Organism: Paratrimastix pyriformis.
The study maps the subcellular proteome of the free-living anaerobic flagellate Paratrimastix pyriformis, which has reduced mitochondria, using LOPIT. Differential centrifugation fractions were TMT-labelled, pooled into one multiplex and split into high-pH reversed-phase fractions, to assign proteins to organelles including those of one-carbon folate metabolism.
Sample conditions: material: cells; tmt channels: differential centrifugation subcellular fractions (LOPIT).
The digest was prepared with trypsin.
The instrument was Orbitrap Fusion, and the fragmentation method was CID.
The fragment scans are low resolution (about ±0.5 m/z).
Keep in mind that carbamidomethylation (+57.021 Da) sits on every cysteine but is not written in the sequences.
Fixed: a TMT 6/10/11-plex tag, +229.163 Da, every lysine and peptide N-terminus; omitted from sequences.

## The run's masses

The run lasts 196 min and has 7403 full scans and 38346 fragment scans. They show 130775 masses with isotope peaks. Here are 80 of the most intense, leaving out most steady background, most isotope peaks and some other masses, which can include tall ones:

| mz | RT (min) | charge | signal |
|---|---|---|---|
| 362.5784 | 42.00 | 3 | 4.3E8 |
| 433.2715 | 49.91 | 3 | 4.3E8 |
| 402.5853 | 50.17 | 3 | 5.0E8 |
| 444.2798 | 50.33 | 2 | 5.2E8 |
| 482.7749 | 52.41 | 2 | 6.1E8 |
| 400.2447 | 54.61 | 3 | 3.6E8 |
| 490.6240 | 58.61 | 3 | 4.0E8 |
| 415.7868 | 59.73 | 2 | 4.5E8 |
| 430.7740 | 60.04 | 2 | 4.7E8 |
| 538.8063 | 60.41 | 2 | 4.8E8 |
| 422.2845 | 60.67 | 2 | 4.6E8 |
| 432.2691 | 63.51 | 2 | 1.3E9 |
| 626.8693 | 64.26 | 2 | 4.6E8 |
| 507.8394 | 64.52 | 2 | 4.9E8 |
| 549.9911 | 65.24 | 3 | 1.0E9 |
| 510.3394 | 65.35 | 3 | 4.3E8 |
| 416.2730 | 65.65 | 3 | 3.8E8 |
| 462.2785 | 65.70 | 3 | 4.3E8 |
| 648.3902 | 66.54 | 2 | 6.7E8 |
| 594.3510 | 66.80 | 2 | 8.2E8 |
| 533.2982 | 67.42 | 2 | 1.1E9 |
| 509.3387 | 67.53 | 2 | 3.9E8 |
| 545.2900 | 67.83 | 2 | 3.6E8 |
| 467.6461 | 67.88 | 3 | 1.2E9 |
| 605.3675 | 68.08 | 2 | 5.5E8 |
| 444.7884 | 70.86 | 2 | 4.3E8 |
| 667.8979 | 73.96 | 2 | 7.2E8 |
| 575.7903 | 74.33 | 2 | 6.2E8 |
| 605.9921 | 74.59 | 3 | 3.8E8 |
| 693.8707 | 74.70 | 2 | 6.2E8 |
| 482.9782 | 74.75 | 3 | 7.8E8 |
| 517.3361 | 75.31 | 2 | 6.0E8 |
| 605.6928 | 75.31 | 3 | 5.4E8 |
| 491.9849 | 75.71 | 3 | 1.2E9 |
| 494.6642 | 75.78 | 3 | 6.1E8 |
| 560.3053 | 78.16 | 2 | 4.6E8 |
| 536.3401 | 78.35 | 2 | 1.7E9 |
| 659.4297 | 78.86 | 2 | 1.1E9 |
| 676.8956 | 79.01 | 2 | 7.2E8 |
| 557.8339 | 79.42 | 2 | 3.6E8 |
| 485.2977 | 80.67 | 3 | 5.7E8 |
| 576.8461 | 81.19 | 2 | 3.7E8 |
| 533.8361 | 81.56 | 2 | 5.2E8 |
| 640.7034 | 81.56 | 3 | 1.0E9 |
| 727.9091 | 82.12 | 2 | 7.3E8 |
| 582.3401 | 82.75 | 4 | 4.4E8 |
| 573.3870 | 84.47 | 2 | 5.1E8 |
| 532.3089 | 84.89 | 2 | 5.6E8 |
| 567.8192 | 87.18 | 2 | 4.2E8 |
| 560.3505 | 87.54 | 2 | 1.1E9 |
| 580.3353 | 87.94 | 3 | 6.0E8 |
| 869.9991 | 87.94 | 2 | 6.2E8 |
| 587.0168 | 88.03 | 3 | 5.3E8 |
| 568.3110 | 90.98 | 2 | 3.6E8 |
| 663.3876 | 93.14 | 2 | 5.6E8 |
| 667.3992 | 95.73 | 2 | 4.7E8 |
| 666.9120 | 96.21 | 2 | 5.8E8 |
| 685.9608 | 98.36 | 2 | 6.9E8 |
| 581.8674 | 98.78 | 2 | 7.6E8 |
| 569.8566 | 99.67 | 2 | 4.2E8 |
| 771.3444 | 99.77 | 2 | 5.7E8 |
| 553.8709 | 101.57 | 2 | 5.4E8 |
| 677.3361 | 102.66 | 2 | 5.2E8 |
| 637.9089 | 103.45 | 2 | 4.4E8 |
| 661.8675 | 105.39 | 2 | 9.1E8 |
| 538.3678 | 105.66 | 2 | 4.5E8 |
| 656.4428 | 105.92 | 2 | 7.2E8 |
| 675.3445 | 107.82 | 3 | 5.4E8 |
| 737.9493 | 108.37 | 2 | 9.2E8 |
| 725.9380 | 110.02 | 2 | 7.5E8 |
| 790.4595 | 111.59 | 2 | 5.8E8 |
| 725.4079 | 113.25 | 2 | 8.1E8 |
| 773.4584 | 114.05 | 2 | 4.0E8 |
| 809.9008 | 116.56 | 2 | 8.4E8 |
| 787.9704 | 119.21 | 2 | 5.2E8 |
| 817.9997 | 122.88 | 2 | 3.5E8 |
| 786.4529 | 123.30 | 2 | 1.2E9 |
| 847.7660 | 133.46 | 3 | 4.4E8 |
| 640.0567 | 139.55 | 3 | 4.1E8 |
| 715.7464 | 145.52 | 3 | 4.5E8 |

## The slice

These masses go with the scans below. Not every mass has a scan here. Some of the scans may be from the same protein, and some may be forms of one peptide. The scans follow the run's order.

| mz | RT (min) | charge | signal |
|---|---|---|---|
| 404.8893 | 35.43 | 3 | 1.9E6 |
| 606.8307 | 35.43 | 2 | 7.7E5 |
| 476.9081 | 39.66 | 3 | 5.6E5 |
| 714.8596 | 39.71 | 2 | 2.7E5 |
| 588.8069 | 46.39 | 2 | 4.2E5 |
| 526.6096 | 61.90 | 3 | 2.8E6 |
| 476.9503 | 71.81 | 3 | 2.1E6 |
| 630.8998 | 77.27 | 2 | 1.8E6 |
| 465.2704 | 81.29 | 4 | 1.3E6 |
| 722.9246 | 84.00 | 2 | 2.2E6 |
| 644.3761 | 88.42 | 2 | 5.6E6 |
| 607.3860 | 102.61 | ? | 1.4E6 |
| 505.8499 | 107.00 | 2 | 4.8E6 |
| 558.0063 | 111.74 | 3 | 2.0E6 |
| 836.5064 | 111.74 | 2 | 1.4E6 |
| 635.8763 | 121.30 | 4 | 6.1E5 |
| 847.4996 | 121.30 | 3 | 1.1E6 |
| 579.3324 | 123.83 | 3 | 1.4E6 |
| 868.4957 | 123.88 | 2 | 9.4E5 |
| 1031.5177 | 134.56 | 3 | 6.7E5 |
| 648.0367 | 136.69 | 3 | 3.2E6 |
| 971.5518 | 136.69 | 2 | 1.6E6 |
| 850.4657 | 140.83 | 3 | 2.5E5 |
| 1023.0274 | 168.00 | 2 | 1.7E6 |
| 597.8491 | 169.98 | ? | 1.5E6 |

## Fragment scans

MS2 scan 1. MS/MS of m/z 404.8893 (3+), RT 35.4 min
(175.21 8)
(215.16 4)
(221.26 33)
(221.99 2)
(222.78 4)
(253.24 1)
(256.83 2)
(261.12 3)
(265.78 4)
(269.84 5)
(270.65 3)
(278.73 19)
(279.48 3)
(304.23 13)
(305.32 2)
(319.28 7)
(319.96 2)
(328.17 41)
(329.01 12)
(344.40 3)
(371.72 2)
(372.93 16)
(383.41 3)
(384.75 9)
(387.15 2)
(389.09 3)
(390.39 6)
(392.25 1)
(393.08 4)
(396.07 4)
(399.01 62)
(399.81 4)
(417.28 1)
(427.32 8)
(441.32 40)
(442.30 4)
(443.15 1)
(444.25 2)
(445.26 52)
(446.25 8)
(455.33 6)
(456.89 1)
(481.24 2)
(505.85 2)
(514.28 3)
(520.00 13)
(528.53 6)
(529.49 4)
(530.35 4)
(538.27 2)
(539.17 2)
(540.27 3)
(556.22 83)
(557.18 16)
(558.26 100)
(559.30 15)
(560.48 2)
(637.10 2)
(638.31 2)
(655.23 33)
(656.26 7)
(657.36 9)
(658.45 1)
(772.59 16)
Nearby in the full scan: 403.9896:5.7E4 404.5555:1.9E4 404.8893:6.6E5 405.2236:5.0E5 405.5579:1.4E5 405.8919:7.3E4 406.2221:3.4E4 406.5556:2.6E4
Peaks accounted for: 175.21 is y1 +R; 304.23 is y2 +E; 441.32 is y3 +H; 221.26 is y3^2+; 556.22 is y4 +D; 278.73 is y4^2+; 772.59 is b5; 455.33 is b6^2+ +H; 520.00 is b7^2+ +E; 657.36 is y5 or b4; 399.01 is p-18^3+; 442.30 is y3 13C; 557.18 is y4 13C
Candidate peptides: {"VQVTDHER": "99%"}
Protein: Rab-GAP TBC domain-containing protein (PAPYR_7853, A0ABQ8UHL5)

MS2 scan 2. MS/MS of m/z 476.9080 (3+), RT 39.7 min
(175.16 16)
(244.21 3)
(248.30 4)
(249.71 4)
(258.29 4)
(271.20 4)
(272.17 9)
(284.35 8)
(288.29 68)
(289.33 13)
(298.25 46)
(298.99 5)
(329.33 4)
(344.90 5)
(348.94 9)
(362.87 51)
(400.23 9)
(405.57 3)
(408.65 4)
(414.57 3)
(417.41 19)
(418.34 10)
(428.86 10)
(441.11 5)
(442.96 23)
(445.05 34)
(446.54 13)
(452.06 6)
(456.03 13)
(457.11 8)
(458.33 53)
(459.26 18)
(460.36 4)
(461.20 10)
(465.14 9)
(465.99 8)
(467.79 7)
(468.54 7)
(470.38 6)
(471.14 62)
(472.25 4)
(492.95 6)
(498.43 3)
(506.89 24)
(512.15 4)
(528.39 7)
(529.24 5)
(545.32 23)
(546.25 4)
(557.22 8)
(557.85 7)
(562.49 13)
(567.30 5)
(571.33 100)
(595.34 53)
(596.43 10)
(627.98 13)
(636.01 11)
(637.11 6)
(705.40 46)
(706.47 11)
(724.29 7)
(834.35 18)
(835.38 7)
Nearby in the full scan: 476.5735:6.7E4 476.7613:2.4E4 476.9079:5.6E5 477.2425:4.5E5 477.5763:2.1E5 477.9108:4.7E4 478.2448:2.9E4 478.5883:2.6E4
Peaks accounted for: 175.16 is y1 +R; 288.29 is y2 +L; 417.41 is y3 +E; 545.32 is y4 +Q; 705.40 is y5 +C; 834.35 is y6 +E; 329.33 is b1 +V; 458.33 is b2 +E; 595.34 is b3 +H; 298.25 is b3^2+; 362.87 is b4^2+ +E; 442.96 is b5^2+ +C; 506.89 is b6^2+ +Q; 571.33 is b7^2+ +E; 627.98 is b8^2+ +L; 271.20 is y2-17; 400.23 is y3-17; 562.49 is b7-18^2+; 567.30 is a3; 471.14 is p-18^3+; 459.26 is b2 13C; 546.25 is y4 13C; 596.43 is b3 13C; 706.47 is y5 13C; 835.38 is y6 13C
Candidate peptides: {"VEHECQELR": "99%"}
Protein: Flagellar-associated protein (PAPYR_5659, A0ABQ8ULV6)

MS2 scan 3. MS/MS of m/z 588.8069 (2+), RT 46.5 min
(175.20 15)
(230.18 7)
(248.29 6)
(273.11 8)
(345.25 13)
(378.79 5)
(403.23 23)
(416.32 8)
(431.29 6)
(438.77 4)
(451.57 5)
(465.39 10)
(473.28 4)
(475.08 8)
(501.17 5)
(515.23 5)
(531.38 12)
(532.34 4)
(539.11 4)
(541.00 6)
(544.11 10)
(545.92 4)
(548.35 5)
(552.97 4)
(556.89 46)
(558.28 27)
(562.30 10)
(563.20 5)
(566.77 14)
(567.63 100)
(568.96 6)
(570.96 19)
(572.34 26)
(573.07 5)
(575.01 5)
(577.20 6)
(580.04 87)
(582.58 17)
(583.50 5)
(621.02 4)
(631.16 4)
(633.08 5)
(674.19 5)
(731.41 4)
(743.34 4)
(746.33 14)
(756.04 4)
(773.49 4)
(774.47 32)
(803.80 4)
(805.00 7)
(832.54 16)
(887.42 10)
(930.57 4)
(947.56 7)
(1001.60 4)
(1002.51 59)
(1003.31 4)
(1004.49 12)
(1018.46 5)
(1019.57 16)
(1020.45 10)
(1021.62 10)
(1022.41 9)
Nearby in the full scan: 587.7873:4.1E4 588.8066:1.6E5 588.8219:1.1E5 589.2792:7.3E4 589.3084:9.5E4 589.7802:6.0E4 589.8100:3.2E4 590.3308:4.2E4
Peaks accounted for: 175.20 is y1 +R; 403.23 is y3 +LD; 832.54 is y7; 345.25 is b1 +D; 416.32 is b2 +A; 774.47 is b5 +QTE; 887.42 is b6 +L; 1002.51 is b7 +D; 273.11 is y2-17; 515.23 is y4-17; 743.34 is y6-18; 580.04 is p-18^2+
Candidate peptides: {"DAQTELDR": "99%"}
Protein: Flagellar-associated protein (PAPYR_5659, A0ABQ8ULV6)

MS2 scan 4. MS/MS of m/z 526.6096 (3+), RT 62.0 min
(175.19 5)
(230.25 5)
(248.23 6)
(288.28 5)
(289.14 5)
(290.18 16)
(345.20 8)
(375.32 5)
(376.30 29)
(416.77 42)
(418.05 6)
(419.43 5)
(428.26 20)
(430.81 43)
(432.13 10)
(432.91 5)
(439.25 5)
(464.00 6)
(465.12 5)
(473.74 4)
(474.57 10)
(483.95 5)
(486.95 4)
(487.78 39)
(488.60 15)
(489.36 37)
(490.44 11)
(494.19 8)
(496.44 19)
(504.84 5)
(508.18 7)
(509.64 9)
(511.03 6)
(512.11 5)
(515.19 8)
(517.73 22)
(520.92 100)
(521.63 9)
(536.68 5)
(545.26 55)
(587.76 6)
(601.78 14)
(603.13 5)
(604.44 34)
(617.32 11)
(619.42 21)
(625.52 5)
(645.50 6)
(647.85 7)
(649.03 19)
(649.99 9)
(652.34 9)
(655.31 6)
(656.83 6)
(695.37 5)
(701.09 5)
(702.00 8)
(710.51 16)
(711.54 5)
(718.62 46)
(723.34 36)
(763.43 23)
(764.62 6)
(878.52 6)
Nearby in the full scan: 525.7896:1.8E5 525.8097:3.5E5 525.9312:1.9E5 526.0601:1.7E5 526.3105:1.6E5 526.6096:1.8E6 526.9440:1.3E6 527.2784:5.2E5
Peaks accounted for: 376.30 is y1 +K; 489.36 is y2 +I; 604.44 is y3 +D; 718.62 is y4 +N; 428.26 is y5^2+ +H; 464.00 is y6^2+ +A; 617.32 is y8^2+ +FC; 345.20 is b1 +D; 652.34 is b3 +FC; 723.34 is b4 +A; 430.81 is b5^2+ +H; 487.78 is b6^2+ +N; 545.26 is b7^2+ +D; 601.78 is b8^2+ +I; 520.92 is p-18^3+; 490.44 is y2 13C
Candidate peptides: {"DFCAHNDIK": "99%"}
Protein: Thioredoxin domain-containing protein (PAPYR_4644, A0ABQ8UM47)

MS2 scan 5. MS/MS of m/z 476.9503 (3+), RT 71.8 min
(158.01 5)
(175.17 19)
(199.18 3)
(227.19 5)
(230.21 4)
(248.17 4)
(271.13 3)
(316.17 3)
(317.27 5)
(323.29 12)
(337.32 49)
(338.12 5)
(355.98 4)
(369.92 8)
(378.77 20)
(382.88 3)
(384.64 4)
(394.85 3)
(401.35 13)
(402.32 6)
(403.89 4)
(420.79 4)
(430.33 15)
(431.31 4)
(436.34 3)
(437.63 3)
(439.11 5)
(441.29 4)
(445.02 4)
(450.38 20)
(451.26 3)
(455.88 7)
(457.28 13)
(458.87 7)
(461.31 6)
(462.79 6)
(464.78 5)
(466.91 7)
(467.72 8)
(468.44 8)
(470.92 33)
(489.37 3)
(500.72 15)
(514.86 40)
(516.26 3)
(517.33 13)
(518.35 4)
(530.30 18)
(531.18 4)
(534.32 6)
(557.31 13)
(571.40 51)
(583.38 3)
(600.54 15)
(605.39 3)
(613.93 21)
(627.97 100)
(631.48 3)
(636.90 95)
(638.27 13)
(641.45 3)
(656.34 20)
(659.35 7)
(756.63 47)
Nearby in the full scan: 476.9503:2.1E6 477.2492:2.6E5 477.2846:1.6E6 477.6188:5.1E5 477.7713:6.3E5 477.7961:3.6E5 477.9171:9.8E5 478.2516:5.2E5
Peaks accounted for: 175.17 is y1 +R; 401.35 is y3 +LL; 530.30 is y4 +E; 659.35 is y5 +E; 756.63 is y6 +P; 378.77 is y6^2+; 500.72 is y8^2+ +SR; 557.31 is y9^2+ +I; 317.27 is b1 +S; 430.33 is b2 +I; 517.33 is b3 +S; 337.32 is b4^2+ +R; 450.38 is b6^2+ +PE; 514.86 is b7^2+ +E; 571.40 is b8^2+ +L; 627.97 is b9^2+ +L; 656.34 is b4-17; 489.37 is a3; 470.92 is p-18^3+; 431.31 is b2 13C; 518.35 is b3 13C; 531.18 is y4 13C
Candidate peptides: {"SISRPEELLR": "99%"}
Protein: G-patch domain protein (PAPYR_7847, A0ABQ8UC12)

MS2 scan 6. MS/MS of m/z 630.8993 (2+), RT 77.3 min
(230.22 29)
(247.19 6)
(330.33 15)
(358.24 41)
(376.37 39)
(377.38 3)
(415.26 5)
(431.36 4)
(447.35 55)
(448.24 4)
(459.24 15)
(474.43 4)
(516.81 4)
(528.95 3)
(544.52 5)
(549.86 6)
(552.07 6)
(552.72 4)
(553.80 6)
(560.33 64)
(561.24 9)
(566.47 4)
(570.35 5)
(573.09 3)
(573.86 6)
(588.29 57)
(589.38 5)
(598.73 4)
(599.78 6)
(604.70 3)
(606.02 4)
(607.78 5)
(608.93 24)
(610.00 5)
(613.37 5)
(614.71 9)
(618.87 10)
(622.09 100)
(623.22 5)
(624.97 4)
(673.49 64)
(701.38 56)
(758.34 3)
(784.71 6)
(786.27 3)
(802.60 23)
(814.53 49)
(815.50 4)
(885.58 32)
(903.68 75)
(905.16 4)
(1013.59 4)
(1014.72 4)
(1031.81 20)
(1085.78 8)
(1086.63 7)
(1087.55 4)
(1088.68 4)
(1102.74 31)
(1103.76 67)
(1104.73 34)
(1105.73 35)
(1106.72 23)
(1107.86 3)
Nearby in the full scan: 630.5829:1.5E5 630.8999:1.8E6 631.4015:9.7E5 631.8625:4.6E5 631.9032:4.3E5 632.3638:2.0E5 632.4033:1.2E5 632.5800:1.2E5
Peaks accounted for: 376.37 is y1 +K; 447.35 is y2 +A; 673.49 is y4 +LL; 802.60 is y5 +E; 903.68 is y6 +T; 358.24 is b1 +Q; 459.24 is b2 +T; 588.29 is b3 +E; 701.38 is b4 +L; 814.53 is b5 +L; 885.58 is b6 +A; 570.35 is b3-18; 330.33 is a1; 431.36 is a2; 560.33 is a3 or y3; 622.09 is p-18^2+; 377.38 is y1 13C; 448.24 is y2 13C; 589.38 is b3 13C; 815.50 is b5 13C
Candidate peptides: {"QTELLAK": "95%"}
Protein: Flagellar-associated protein (PAPYR_5659, A0ABQ8ULV6)

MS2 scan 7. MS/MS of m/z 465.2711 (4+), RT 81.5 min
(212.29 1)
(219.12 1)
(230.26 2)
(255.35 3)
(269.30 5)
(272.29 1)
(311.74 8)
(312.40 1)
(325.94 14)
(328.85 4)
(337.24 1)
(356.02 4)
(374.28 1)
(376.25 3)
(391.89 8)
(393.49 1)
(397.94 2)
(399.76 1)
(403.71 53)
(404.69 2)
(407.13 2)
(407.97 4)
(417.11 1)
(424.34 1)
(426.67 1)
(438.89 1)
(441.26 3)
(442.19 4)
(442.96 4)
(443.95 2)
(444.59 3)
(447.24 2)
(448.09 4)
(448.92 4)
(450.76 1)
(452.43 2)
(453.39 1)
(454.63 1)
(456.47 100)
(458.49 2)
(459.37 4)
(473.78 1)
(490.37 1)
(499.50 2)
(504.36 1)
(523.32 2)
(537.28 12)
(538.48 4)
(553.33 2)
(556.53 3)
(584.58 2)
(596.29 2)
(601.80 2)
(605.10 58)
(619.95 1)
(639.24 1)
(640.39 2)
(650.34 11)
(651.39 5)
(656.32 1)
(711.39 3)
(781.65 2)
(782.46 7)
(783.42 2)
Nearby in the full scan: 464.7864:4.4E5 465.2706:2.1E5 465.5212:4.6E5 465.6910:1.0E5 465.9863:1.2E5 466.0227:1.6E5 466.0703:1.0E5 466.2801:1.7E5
Peaks accounted for: 605.10 is y11^2+; 403.71 is y11^3+; 537.28 is b3 +HGL; 650.34 is b4 +I; 325.94 is b4^2+; 538.48 is b3 13C; 651.39 is b4 13C
Candidate peptides: {"HGLIPNLLDGGNRPR": "90%"}
Protein: Glycogen debranching enzyme (PAPYR_5993, A0ABQ8UKS1)

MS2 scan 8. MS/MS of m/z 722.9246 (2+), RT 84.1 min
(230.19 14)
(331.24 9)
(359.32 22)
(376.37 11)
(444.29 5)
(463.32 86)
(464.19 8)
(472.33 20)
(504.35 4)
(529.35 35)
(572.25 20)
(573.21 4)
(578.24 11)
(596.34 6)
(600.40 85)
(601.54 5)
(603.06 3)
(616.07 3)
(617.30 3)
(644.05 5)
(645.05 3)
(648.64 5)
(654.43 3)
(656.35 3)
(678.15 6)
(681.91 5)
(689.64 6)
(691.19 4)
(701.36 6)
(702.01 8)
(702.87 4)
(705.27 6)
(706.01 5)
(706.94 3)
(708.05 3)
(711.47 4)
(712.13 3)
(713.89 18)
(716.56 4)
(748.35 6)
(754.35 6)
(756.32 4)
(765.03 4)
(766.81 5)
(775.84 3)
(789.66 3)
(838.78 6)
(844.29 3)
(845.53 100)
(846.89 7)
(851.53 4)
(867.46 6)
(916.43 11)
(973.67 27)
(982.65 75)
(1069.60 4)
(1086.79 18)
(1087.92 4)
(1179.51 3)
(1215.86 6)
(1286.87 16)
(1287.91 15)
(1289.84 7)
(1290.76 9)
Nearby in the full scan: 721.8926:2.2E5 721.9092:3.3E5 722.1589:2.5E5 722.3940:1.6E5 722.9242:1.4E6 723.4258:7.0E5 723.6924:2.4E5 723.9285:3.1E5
Peaks accounted for: 376.37 is y1 +K; 463.32 is y2 +S; 578.24 is y3 +D; 748.35 is y5 +GI; 845.53 is y6 +P; 916.43 is y7 +A; 973.67 is y8 +G; 1086.79 is y9 +L; 359.32 is b1 +E; 472.33 is b2 +L; 529.35 is b3 +G; 600.40 is b4 +A; 754.35 is b6 +PG; 867.46 is b7 +I; 982.65 is b8 +D; 331.24 is a1; 444.29 is a2; 572.25 is a4; 713.89 is p-18^2+; 464.19 is y2 13C; 601.54 is b4 13C; 1087.92 is y9 13C
Candidate peptides: {"ELGAPGIDSK": "99%"}
Protein: Glycogen debranching enzyme (PAPYR_5993, A0ABQ8UKS1)

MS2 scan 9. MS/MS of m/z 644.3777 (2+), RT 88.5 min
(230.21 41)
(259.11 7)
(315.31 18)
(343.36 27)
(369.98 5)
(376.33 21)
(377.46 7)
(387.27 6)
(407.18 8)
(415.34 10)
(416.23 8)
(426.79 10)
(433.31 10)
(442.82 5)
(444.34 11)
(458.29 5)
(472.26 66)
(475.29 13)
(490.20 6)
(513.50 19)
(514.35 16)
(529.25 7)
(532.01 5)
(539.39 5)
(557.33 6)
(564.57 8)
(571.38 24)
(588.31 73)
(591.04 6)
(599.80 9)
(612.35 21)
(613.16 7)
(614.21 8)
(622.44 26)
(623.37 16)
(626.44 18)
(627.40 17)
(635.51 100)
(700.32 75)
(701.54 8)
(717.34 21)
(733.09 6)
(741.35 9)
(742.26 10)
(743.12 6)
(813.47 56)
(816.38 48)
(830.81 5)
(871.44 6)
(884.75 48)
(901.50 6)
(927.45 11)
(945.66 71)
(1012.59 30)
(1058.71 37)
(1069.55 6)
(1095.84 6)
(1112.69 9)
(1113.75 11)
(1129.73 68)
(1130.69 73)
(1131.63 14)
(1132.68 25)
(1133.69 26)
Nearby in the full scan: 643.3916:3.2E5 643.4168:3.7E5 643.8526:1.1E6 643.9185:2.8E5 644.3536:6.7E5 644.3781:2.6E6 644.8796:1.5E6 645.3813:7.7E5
Peaks accounted for: 475.29 is y4; 588.31 is y5 +L; 717.34 is y6 +E; 816.38 is y7 +V; 945.66 is y8 +E; 343.36 is b1 +L; 472.26 is b2 +E; 571.38 is b3 +V; 700.32 is b4 +E; 813.47 is b5 +L; 1012.59 is b7 +AQ; 1113.75 is b8 +T; 259.11 is y2-17; 387.27 is y3-17; 458.29 is y4-17; 927.45 is y8-18; 315.31 is a1; 444.34 is a2; 635.51 is p-18^2+
Candidate peptides: {"LEVELAQTR": "99%"}
Protein: Thioredoxin domain-containing protein (PAPYR_4644, A0ABQ8UM47)

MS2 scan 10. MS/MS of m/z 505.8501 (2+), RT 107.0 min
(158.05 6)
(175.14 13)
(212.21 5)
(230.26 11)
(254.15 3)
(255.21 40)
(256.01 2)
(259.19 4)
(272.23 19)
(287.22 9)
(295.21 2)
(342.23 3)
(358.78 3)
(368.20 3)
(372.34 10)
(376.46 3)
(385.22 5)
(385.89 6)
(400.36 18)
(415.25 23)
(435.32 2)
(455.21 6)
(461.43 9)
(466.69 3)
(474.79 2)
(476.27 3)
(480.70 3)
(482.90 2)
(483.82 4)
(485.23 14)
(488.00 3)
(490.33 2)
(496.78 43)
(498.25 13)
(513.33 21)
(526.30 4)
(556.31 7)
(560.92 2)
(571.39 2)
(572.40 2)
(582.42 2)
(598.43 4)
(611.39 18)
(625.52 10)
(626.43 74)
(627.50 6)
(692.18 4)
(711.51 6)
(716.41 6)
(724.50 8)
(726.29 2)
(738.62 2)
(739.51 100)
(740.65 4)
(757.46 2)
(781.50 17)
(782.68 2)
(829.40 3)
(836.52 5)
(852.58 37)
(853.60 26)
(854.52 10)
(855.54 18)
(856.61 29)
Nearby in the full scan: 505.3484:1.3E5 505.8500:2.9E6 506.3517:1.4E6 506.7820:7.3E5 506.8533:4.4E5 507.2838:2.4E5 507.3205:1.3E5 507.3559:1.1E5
Peaks accounted for: 175.14 is y1 +R; 272.23 is y2 +P; 385.22 is y3 +I; 498.25 is y4 +L; 611.39 is y5 +L; 724.50 is y6 +L; 287.22 is b1 +G; 400.36 is b2 +L; 513.33 is b3 +L; 626.43 is b4 +L; 739.51 is b5 +I; 836.52 is b6 +P; 158.05 is y1-17; 254.15 is y2-18; 368.20 is y3-17; 259.19 is a1; 372.34 is a2; 485.23 is a3; 598.43 is a4; 711.51 is a5; 496.78 is p-18^2+; 627.50 is b4 13C; 740.65 is b5 13C
Candidate peptides: {"GLLLIPR": "99%"}
Protein: Glycogen debranching enzyme (PAPYR_5993, A0ABQ8UKS1)

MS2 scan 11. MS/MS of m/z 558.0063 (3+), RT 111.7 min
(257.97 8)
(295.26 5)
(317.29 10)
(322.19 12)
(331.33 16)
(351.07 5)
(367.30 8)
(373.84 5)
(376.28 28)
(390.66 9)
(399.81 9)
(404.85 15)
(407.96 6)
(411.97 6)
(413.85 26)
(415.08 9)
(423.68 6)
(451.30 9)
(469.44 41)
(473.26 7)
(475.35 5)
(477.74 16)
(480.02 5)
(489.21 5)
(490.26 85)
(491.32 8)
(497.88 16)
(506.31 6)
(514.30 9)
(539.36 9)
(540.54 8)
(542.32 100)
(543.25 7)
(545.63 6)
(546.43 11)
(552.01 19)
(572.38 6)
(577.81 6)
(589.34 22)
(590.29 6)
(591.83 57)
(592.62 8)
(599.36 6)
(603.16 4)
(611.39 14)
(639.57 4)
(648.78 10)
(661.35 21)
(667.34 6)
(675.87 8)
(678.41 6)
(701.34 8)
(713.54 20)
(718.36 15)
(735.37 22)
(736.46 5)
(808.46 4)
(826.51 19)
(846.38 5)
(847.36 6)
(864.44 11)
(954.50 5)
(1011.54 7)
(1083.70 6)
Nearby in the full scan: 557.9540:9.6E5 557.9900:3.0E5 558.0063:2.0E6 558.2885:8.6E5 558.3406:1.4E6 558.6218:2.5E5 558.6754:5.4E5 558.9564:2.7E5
Peaks accounted for: 376.28 is y1 +K; 490.26 is y2 +N; 589.34 is y3 +V; 295.26 is y3^2+; 718.36 is y4 +E; 846.38 is y5 +Q; 423.68 is y5^2+; 713.54 is b4; 826.51 is b5 +L; 413.85 is b5^2+; 954.50 is b6 +Q; 477.74 is b6^2+; 1083.70 is b7 +E; 542.32 is b7^2+; 591.83 is b8^2+ +V; 648.78 is b9^2+ +N; 473.26 is y2-17; 572.38 is y3-17; 701.34 is y4-17; 808.46 is b5-18; 404.85 is b5-18^2+; 552.01 is p-18^3+; 491.32 is y2 13C; 590.29 is y3 13C
Candidate peptides: {"LIQELQEVNK": "98%"}
Protein: Cohesin complex subunit psm1 (PAPYR_10275, A0ABQ8UC22)

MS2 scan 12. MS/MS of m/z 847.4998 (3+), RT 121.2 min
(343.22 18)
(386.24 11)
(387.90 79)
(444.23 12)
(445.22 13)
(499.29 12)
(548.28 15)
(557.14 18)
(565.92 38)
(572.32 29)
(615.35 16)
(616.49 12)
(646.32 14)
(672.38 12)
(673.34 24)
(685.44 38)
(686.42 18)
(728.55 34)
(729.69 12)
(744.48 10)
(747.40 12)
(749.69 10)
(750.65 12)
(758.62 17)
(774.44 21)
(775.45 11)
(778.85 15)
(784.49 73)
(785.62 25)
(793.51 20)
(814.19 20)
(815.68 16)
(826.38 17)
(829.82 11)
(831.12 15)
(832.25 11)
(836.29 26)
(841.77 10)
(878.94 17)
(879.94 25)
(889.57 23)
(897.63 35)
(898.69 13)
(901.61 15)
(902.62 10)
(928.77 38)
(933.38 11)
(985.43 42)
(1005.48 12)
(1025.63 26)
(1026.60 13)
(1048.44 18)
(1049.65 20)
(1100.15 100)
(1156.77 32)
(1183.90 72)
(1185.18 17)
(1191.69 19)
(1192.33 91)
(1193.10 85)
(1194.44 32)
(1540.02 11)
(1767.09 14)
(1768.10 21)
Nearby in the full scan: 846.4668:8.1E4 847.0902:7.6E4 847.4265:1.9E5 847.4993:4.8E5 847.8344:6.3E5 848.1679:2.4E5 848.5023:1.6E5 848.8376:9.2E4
Peaks accounted for: 774.44 is y4; 387.90 is y4^2+; 889.57 is y5 +D; 445.22 is y5^2+; 565.92 is y7^2+ +QI; 758.62 is y10^2+ +QQE; 878.94 is y12^2+ +LQ; 928.77 is y13^2+ +V; 985.43 is y14^2+ +L; 343.22 is b1 +L; 444.23 is b2 +T; 572.32 is b3 +Q; 685.44 is b4 +L; 784.49 is b5 +V; 897.63 is b6 +L; 1025.63 is b7 +Q; 826.38 is b12^2+; 1767.09 is b13 +D; 1005.48 is b15^2+ +EL; 1183.90 is b16^2+ +K; 841.77 is p-18^3+; 686.42 is b4 13C; 775.45 is y4 13C; 785.62 is b5 13C; 898.69 is b6 13C; 1026.60 is b7 13C
Candidate peptides: {"LTQLVLQQQEQIDELKR": "99%"}
Protein: Thioredoxin domain-containing protein (PAPYR_4644, A0ABQ8UM47)

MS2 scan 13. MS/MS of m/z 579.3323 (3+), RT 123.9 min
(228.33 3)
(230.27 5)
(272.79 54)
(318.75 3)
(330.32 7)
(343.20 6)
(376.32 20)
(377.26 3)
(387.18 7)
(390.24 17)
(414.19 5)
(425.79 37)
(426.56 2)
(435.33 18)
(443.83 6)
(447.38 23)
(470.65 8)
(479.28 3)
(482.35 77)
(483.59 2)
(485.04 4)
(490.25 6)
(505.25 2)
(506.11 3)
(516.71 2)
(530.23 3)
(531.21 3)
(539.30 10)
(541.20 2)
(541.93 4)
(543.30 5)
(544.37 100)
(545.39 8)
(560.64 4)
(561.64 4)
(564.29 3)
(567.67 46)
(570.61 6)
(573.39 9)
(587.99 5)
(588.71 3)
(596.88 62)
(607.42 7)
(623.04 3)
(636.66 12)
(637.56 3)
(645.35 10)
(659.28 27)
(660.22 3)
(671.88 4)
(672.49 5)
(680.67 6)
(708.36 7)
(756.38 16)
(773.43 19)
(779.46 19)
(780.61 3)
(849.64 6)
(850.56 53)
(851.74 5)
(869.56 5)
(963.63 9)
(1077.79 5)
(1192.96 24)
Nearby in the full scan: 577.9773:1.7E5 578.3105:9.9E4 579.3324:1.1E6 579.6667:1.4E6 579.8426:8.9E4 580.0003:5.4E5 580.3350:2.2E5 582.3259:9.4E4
Peaks accounted for: 376.32 is y1 +K; 447.38 is y2 +A; 544.37 is y3 +P; 272.79 is y3^2+; 659.28 is y4 +D; 330.32 is y4^2+; 773.43 is y5 +N; 443.83 is y6^2+ +L; 479.28 is y7^2+ +A; 708.36 is b4; 779.46 is b5 +A; 390.24 is b5^2+; 850.56 is b6 +A; 425.79 is b6^2+; 963.63 is b7 +L; 482.35 is b7^2+; 539.30 is b8^2+ +N; 596.88 is b9^2+ +D; 645.35 is b10^2+ +P; 756.38 is y5-17; 869.56 is y6-17; 636.66 is b10-18^2+; 573.39 is p-18^3+; 545.39 is y3 13C; 660.22 is y4 13C; 780.61 is b5 13C; 851.74 is b6 13C
Candidate peptides: {"FLSMAALNDPAK": "99%"}
Protein: G-patch domain protein (PAPYR_7847, A0ABQ8UC12)

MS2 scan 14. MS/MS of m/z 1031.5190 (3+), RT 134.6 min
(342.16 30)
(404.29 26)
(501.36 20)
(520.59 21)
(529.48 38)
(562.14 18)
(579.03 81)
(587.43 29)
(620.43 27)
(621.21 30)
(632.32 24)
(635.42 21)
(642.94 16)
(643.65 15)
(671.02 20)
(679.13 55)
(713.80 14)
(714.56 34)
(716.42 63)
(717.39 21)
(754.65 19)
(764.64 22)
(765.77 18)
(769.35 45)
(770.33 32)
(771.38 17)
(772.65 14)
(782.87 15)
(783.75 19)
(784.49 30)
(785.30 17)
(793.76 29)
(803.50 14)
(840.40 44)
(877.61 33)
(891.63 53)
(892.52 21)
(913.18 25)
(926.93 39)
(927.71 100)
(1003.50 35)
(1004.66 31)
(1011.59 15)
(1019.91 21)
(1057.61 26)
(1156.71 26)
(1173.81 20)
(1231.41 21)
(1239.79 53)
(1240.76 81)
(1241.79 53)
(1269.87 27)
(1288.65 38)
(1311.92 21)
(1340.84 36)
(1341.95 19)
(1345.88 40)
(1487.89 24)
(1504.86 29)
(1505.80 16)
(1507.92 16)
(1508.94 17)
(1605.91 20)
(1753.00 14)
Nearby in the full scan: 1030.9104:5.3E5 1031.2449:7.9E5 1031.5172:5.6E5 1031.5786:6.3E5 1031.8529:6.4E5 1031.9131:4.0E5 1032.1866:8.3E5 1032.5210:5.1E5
Peaks accounted for: 404.29 is y3 +QTR; 632.32 is y5 +LD; 769.35 is y6 +H; 840.40 is y7 +A; 1003.50 is y8 +Y; 587.43 is y10^2+ +GL; 1288.65 is y11 +D; 803.50 is y14^2+ +TSE; 501.36 is b3 +TAV; 716.42 is b5 +TN; 1057.61 is b8 +PED; 529.48 is b8^2+; 1156.71 is b9 +V; 635.42 is b10^2+ +L; 1340.84 is b11 +A; 671.02 is b11^2+; 1487.89 is b12 +F; 1231.41 is b21^2+; 579.03 is b9^2+ or y15-18^3+; 717.39 is b5 13C; 1341.95 is b11 13C
Candidate peptides: {"TAVTNPEDVLAFTSEDGLYAHLDQTR": "99%"}
Protein: Thioredoxin domain-containing protein (PAPYR_4644, A0ABQ8UM47)

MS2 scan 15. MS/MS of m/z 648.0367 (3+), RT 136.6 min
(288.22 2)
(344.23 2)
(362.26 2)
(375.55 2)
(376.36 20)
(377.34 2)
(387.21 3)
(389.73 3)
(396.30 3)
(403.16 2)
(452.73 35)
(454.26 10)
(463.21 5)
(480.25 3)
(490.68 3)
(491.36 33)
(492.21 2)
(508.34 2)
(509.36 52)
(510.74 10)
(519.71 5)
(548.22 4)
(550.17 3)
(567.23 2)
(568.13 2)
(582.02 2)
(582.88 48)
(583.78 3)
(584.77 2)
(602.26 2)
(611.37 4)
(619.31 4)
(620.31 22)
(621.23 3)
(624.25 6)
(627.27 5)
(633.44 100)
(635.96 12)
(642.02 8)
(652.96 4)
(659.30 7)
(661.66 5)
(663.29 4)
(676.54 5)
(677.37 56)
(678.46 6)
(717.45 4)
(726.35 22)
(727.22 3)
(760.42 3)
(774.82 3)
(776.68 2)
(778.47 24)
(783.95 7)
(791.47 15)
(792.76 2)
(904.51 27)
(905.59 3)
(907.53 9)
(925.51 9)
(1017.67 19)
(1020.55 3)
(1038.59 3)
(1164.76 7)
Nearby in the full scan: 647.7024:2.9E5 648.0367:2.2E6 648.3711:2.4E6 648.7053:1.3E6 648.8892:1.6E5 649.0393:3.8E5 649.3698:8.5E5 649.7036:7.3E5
Peaks accounted for: 376.36 is y1 +K; 491.36 is y2 +D; 620.31 is y3 +E; 677.37 is y4 +G; 778.47 is y5 +T; 389.73 is y5^2+; 925.51 is y6 +F; 1038.59 is y7 +L; 480.25 is b2 +SY; 791.47 is b5 +PTL; 904.51 is b6 +I; 452.73 is b6^2+; 1017.67 is b7 +L; 509.36 is b7^2+; 1164.76 is b8 +F; 582.88 is b8^2+; 726.35 is b11^2+ +TGE; 783.95 is b12^2+ +D; 760.42 is y5-18; 907.53 is y6-18; 454.26 is y6-18^2+; 510.74 is y7-18^2+; 652.96 is b10-18^2+; 717.45 is b11-18^2+; 377.34 is y1 13C; 492.21 is y2 13C; 621.23 is y3 13C; 905.59 is b6 13C
Candidate peptides: {"SYPTLILFTGEDK": "99%"}
Protein: Thioredoxin domain-containing protein (PAPYR_4644, A0ABQ8UM47)

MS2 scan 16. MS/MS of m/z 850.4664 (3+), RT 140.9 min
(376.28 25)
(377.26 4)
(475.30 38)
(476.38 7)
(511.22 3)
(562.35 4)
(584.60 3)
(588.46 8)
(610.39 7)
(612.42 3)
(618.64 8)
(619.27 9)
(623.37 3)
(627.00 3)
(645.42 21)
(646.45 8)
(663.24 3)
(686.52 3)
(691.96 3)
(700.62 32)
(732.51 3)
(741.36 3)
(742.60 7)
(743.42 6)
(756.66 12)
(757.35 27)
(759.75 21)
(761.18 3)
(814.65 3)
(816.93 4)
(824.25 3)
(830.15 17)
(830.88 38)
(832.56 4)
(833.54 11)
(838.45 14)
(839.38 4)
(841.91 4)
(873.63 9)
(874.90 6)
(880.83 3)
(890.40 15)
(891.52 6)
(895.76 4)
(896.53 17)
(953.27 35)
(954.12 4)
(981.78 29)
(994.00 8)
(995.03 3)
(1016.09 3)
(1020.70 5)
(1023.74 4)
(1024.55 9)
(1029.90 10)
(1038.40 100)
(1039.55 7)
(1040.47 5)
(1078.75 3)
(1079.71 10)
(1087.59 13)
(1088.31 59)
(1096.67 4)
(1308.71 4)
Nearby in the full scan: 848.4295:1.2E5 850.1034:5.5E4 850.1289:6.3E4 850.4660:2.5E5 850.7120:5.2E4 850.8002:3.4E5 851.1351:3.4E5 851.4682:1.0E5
Peaks accounted for: 376.28 is y1 +K; 475.30 is y2 +V; 588.46 is y3 +I; 645.42 is y4 +G; 890.40 is y6 +MN; 511.22 is b3 +HSG; 610.39 is b4 +V; 562.35 is b9^2+; 619.27 is b10^2+ +I; 700.62 is b11^2+ +Y; 757.35 is b12^2+ +L; 830.88 is b13^2+ +F; 953.27 is b15^2+ +MN; 981.78 is b16^2+ +G; 1038.40 is b17^2+ +I; 1087.59 is b18^2+ +V; 377.26 is y1 13C; 476.38 is y2 13C; 646.45 is y4 13C; 891.52 is y6 13C
Candidate peptides: {"HSGVPATDEIYLFMNGIVK": "99%"}
Protein: G-patch domain protein (PAPYR_7847, A0ABQ8UC12)

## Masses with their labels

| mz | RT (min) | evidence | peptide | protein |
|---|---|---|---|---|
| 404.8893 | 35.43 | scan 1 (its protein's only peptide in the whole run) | VQVTDHER | Rab-GAP TBC domain-containing protein (A0ABQ8UHL5) (rests on one peptide) |
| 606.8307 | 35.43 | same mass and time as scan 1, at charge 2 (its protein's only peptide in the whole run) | VQVTDHER | Rab-GAP TBC domain-containing protein (A0ABQ8UHL5) (rests on one peptide) |
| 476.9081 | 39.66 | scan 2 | VEHECQELR | Flagellar-associated protein (A0ABQ8ULV6) |
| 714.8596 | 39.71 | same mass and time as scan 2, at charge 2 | VEHECQELR | Flagellar-associated protein (A0ABQ8ULV6) |
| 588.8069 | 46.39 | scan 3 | DAQTELDR | Flagellar-associated protein (A0ABQ8ULV6) |
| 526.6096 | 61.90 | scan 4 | DFCAHNDIK | Thioredoxin domain-containing protein (A0ABQ8UM47) |
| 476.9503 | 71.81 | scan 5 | SISRPEELLR | G-patch domain protein (A0ABQ8UC12) |
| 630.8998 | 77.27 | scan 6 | QTELLAK | Flagellar-associated protein (A0ABQ8ULV6) |
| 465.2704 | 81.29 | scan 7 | HGLIPNLLDGGNRPR | Glycogen debranching enzyme (A0ABQ8UKS1) |
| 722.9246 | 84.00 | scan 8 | ELGAPGIDSK | Glycogen debranching enzyme (A0ABQ8UKS1) |
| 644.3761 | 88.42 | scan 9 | LEVELAQTR | Thioredoxin domain-containing protein (A0ABQ8UM47) |
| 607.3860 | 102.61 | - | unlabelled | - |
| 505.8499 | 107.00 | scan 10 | GLLLIPR | Glycogen debranching enzyme (A0ABQ8UKS1) |
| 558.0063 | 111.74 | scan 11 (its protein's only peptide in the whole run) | LIQELQEVNK | Cohesin complex subunit psm1 (A0ABQ8UC22) (rests on one peptide) |
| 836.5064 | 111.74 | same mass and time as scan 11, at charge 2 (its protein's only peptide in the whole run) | LIQELQEVNK | Cohesin complex subunit psm1 (A0ABQ8UC22) (rests on one peptide) |
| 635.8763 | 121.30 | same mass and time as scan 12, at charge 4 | LTQLVLQQQEQIDELKR | Thioredoxin domain-containing protein (A0ABQ8UM47) |
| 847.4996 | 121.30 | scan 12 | LTQLVLQQQEQIDELKR | Thioredoxin domain-containing protein (A0ABQ8UM47) |
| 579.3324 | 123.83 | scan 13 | FLSMAALNDPAK | G-patch domain protein (A0ABQ8UC12) |
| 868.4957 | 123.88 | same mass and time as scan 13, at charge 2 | FLSMAALNDPAK | G-patch domain protein (A0ABQ8UC12) |
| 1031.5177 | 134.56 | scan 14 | TAVTNPEDVLAFTSEDGLYAHLDQTR | Thioredoxin domain-containing protein (A0ABQ8UM47) |
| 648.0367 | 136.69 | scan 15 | SYPTLILFTGEDK | Thioredoxin domain-containing protein (A0ABQ8UM47) |
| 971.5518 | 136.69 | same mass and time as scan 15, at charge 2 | SYPTLILFTGEDK | Thioredoxin domain-containing protein (A0ABQ8UM47) |
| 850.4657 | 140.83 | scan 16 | HSGVPATDEIYLFMNGIVK | G-patch domain protein (A0ABQ8UC12) |
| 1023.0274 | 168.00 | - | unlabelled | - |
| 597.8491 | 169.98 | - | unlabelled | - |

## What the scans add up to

- Scans 2, 3 and 6: 3 peptides of Flagellar-associated protein (PAPYR_5659, A0ABQ8ULV6). These scans cover residues 155-162 and 365-380 of its 1027 residues.
- Scans 4, 9, 12, 14 and 15: 5 peptides of Thioredoxin domain-containing protein (PAPYR_4644, A0ABQ8UM47). These scans cover residues 529-554, 599-620, 743-759 and 764-772 of its 776 residues.
- Scans 5, 13 and 16: 3 peptides of G-patch domain protein (PAPYR_7847, A0ABQ8UC12). These scans cover residues 1426-1435, 1475-1493 and 1949-1960 of its 2407 residues.
- Scans 7, 8 and 10: 3 peptides of Glycogen debranching enzyme (PAPYR_5993, A0ABQ8UKS1). These scans cover residues 59-65, 83-97 and 191-200 of its 583 residues.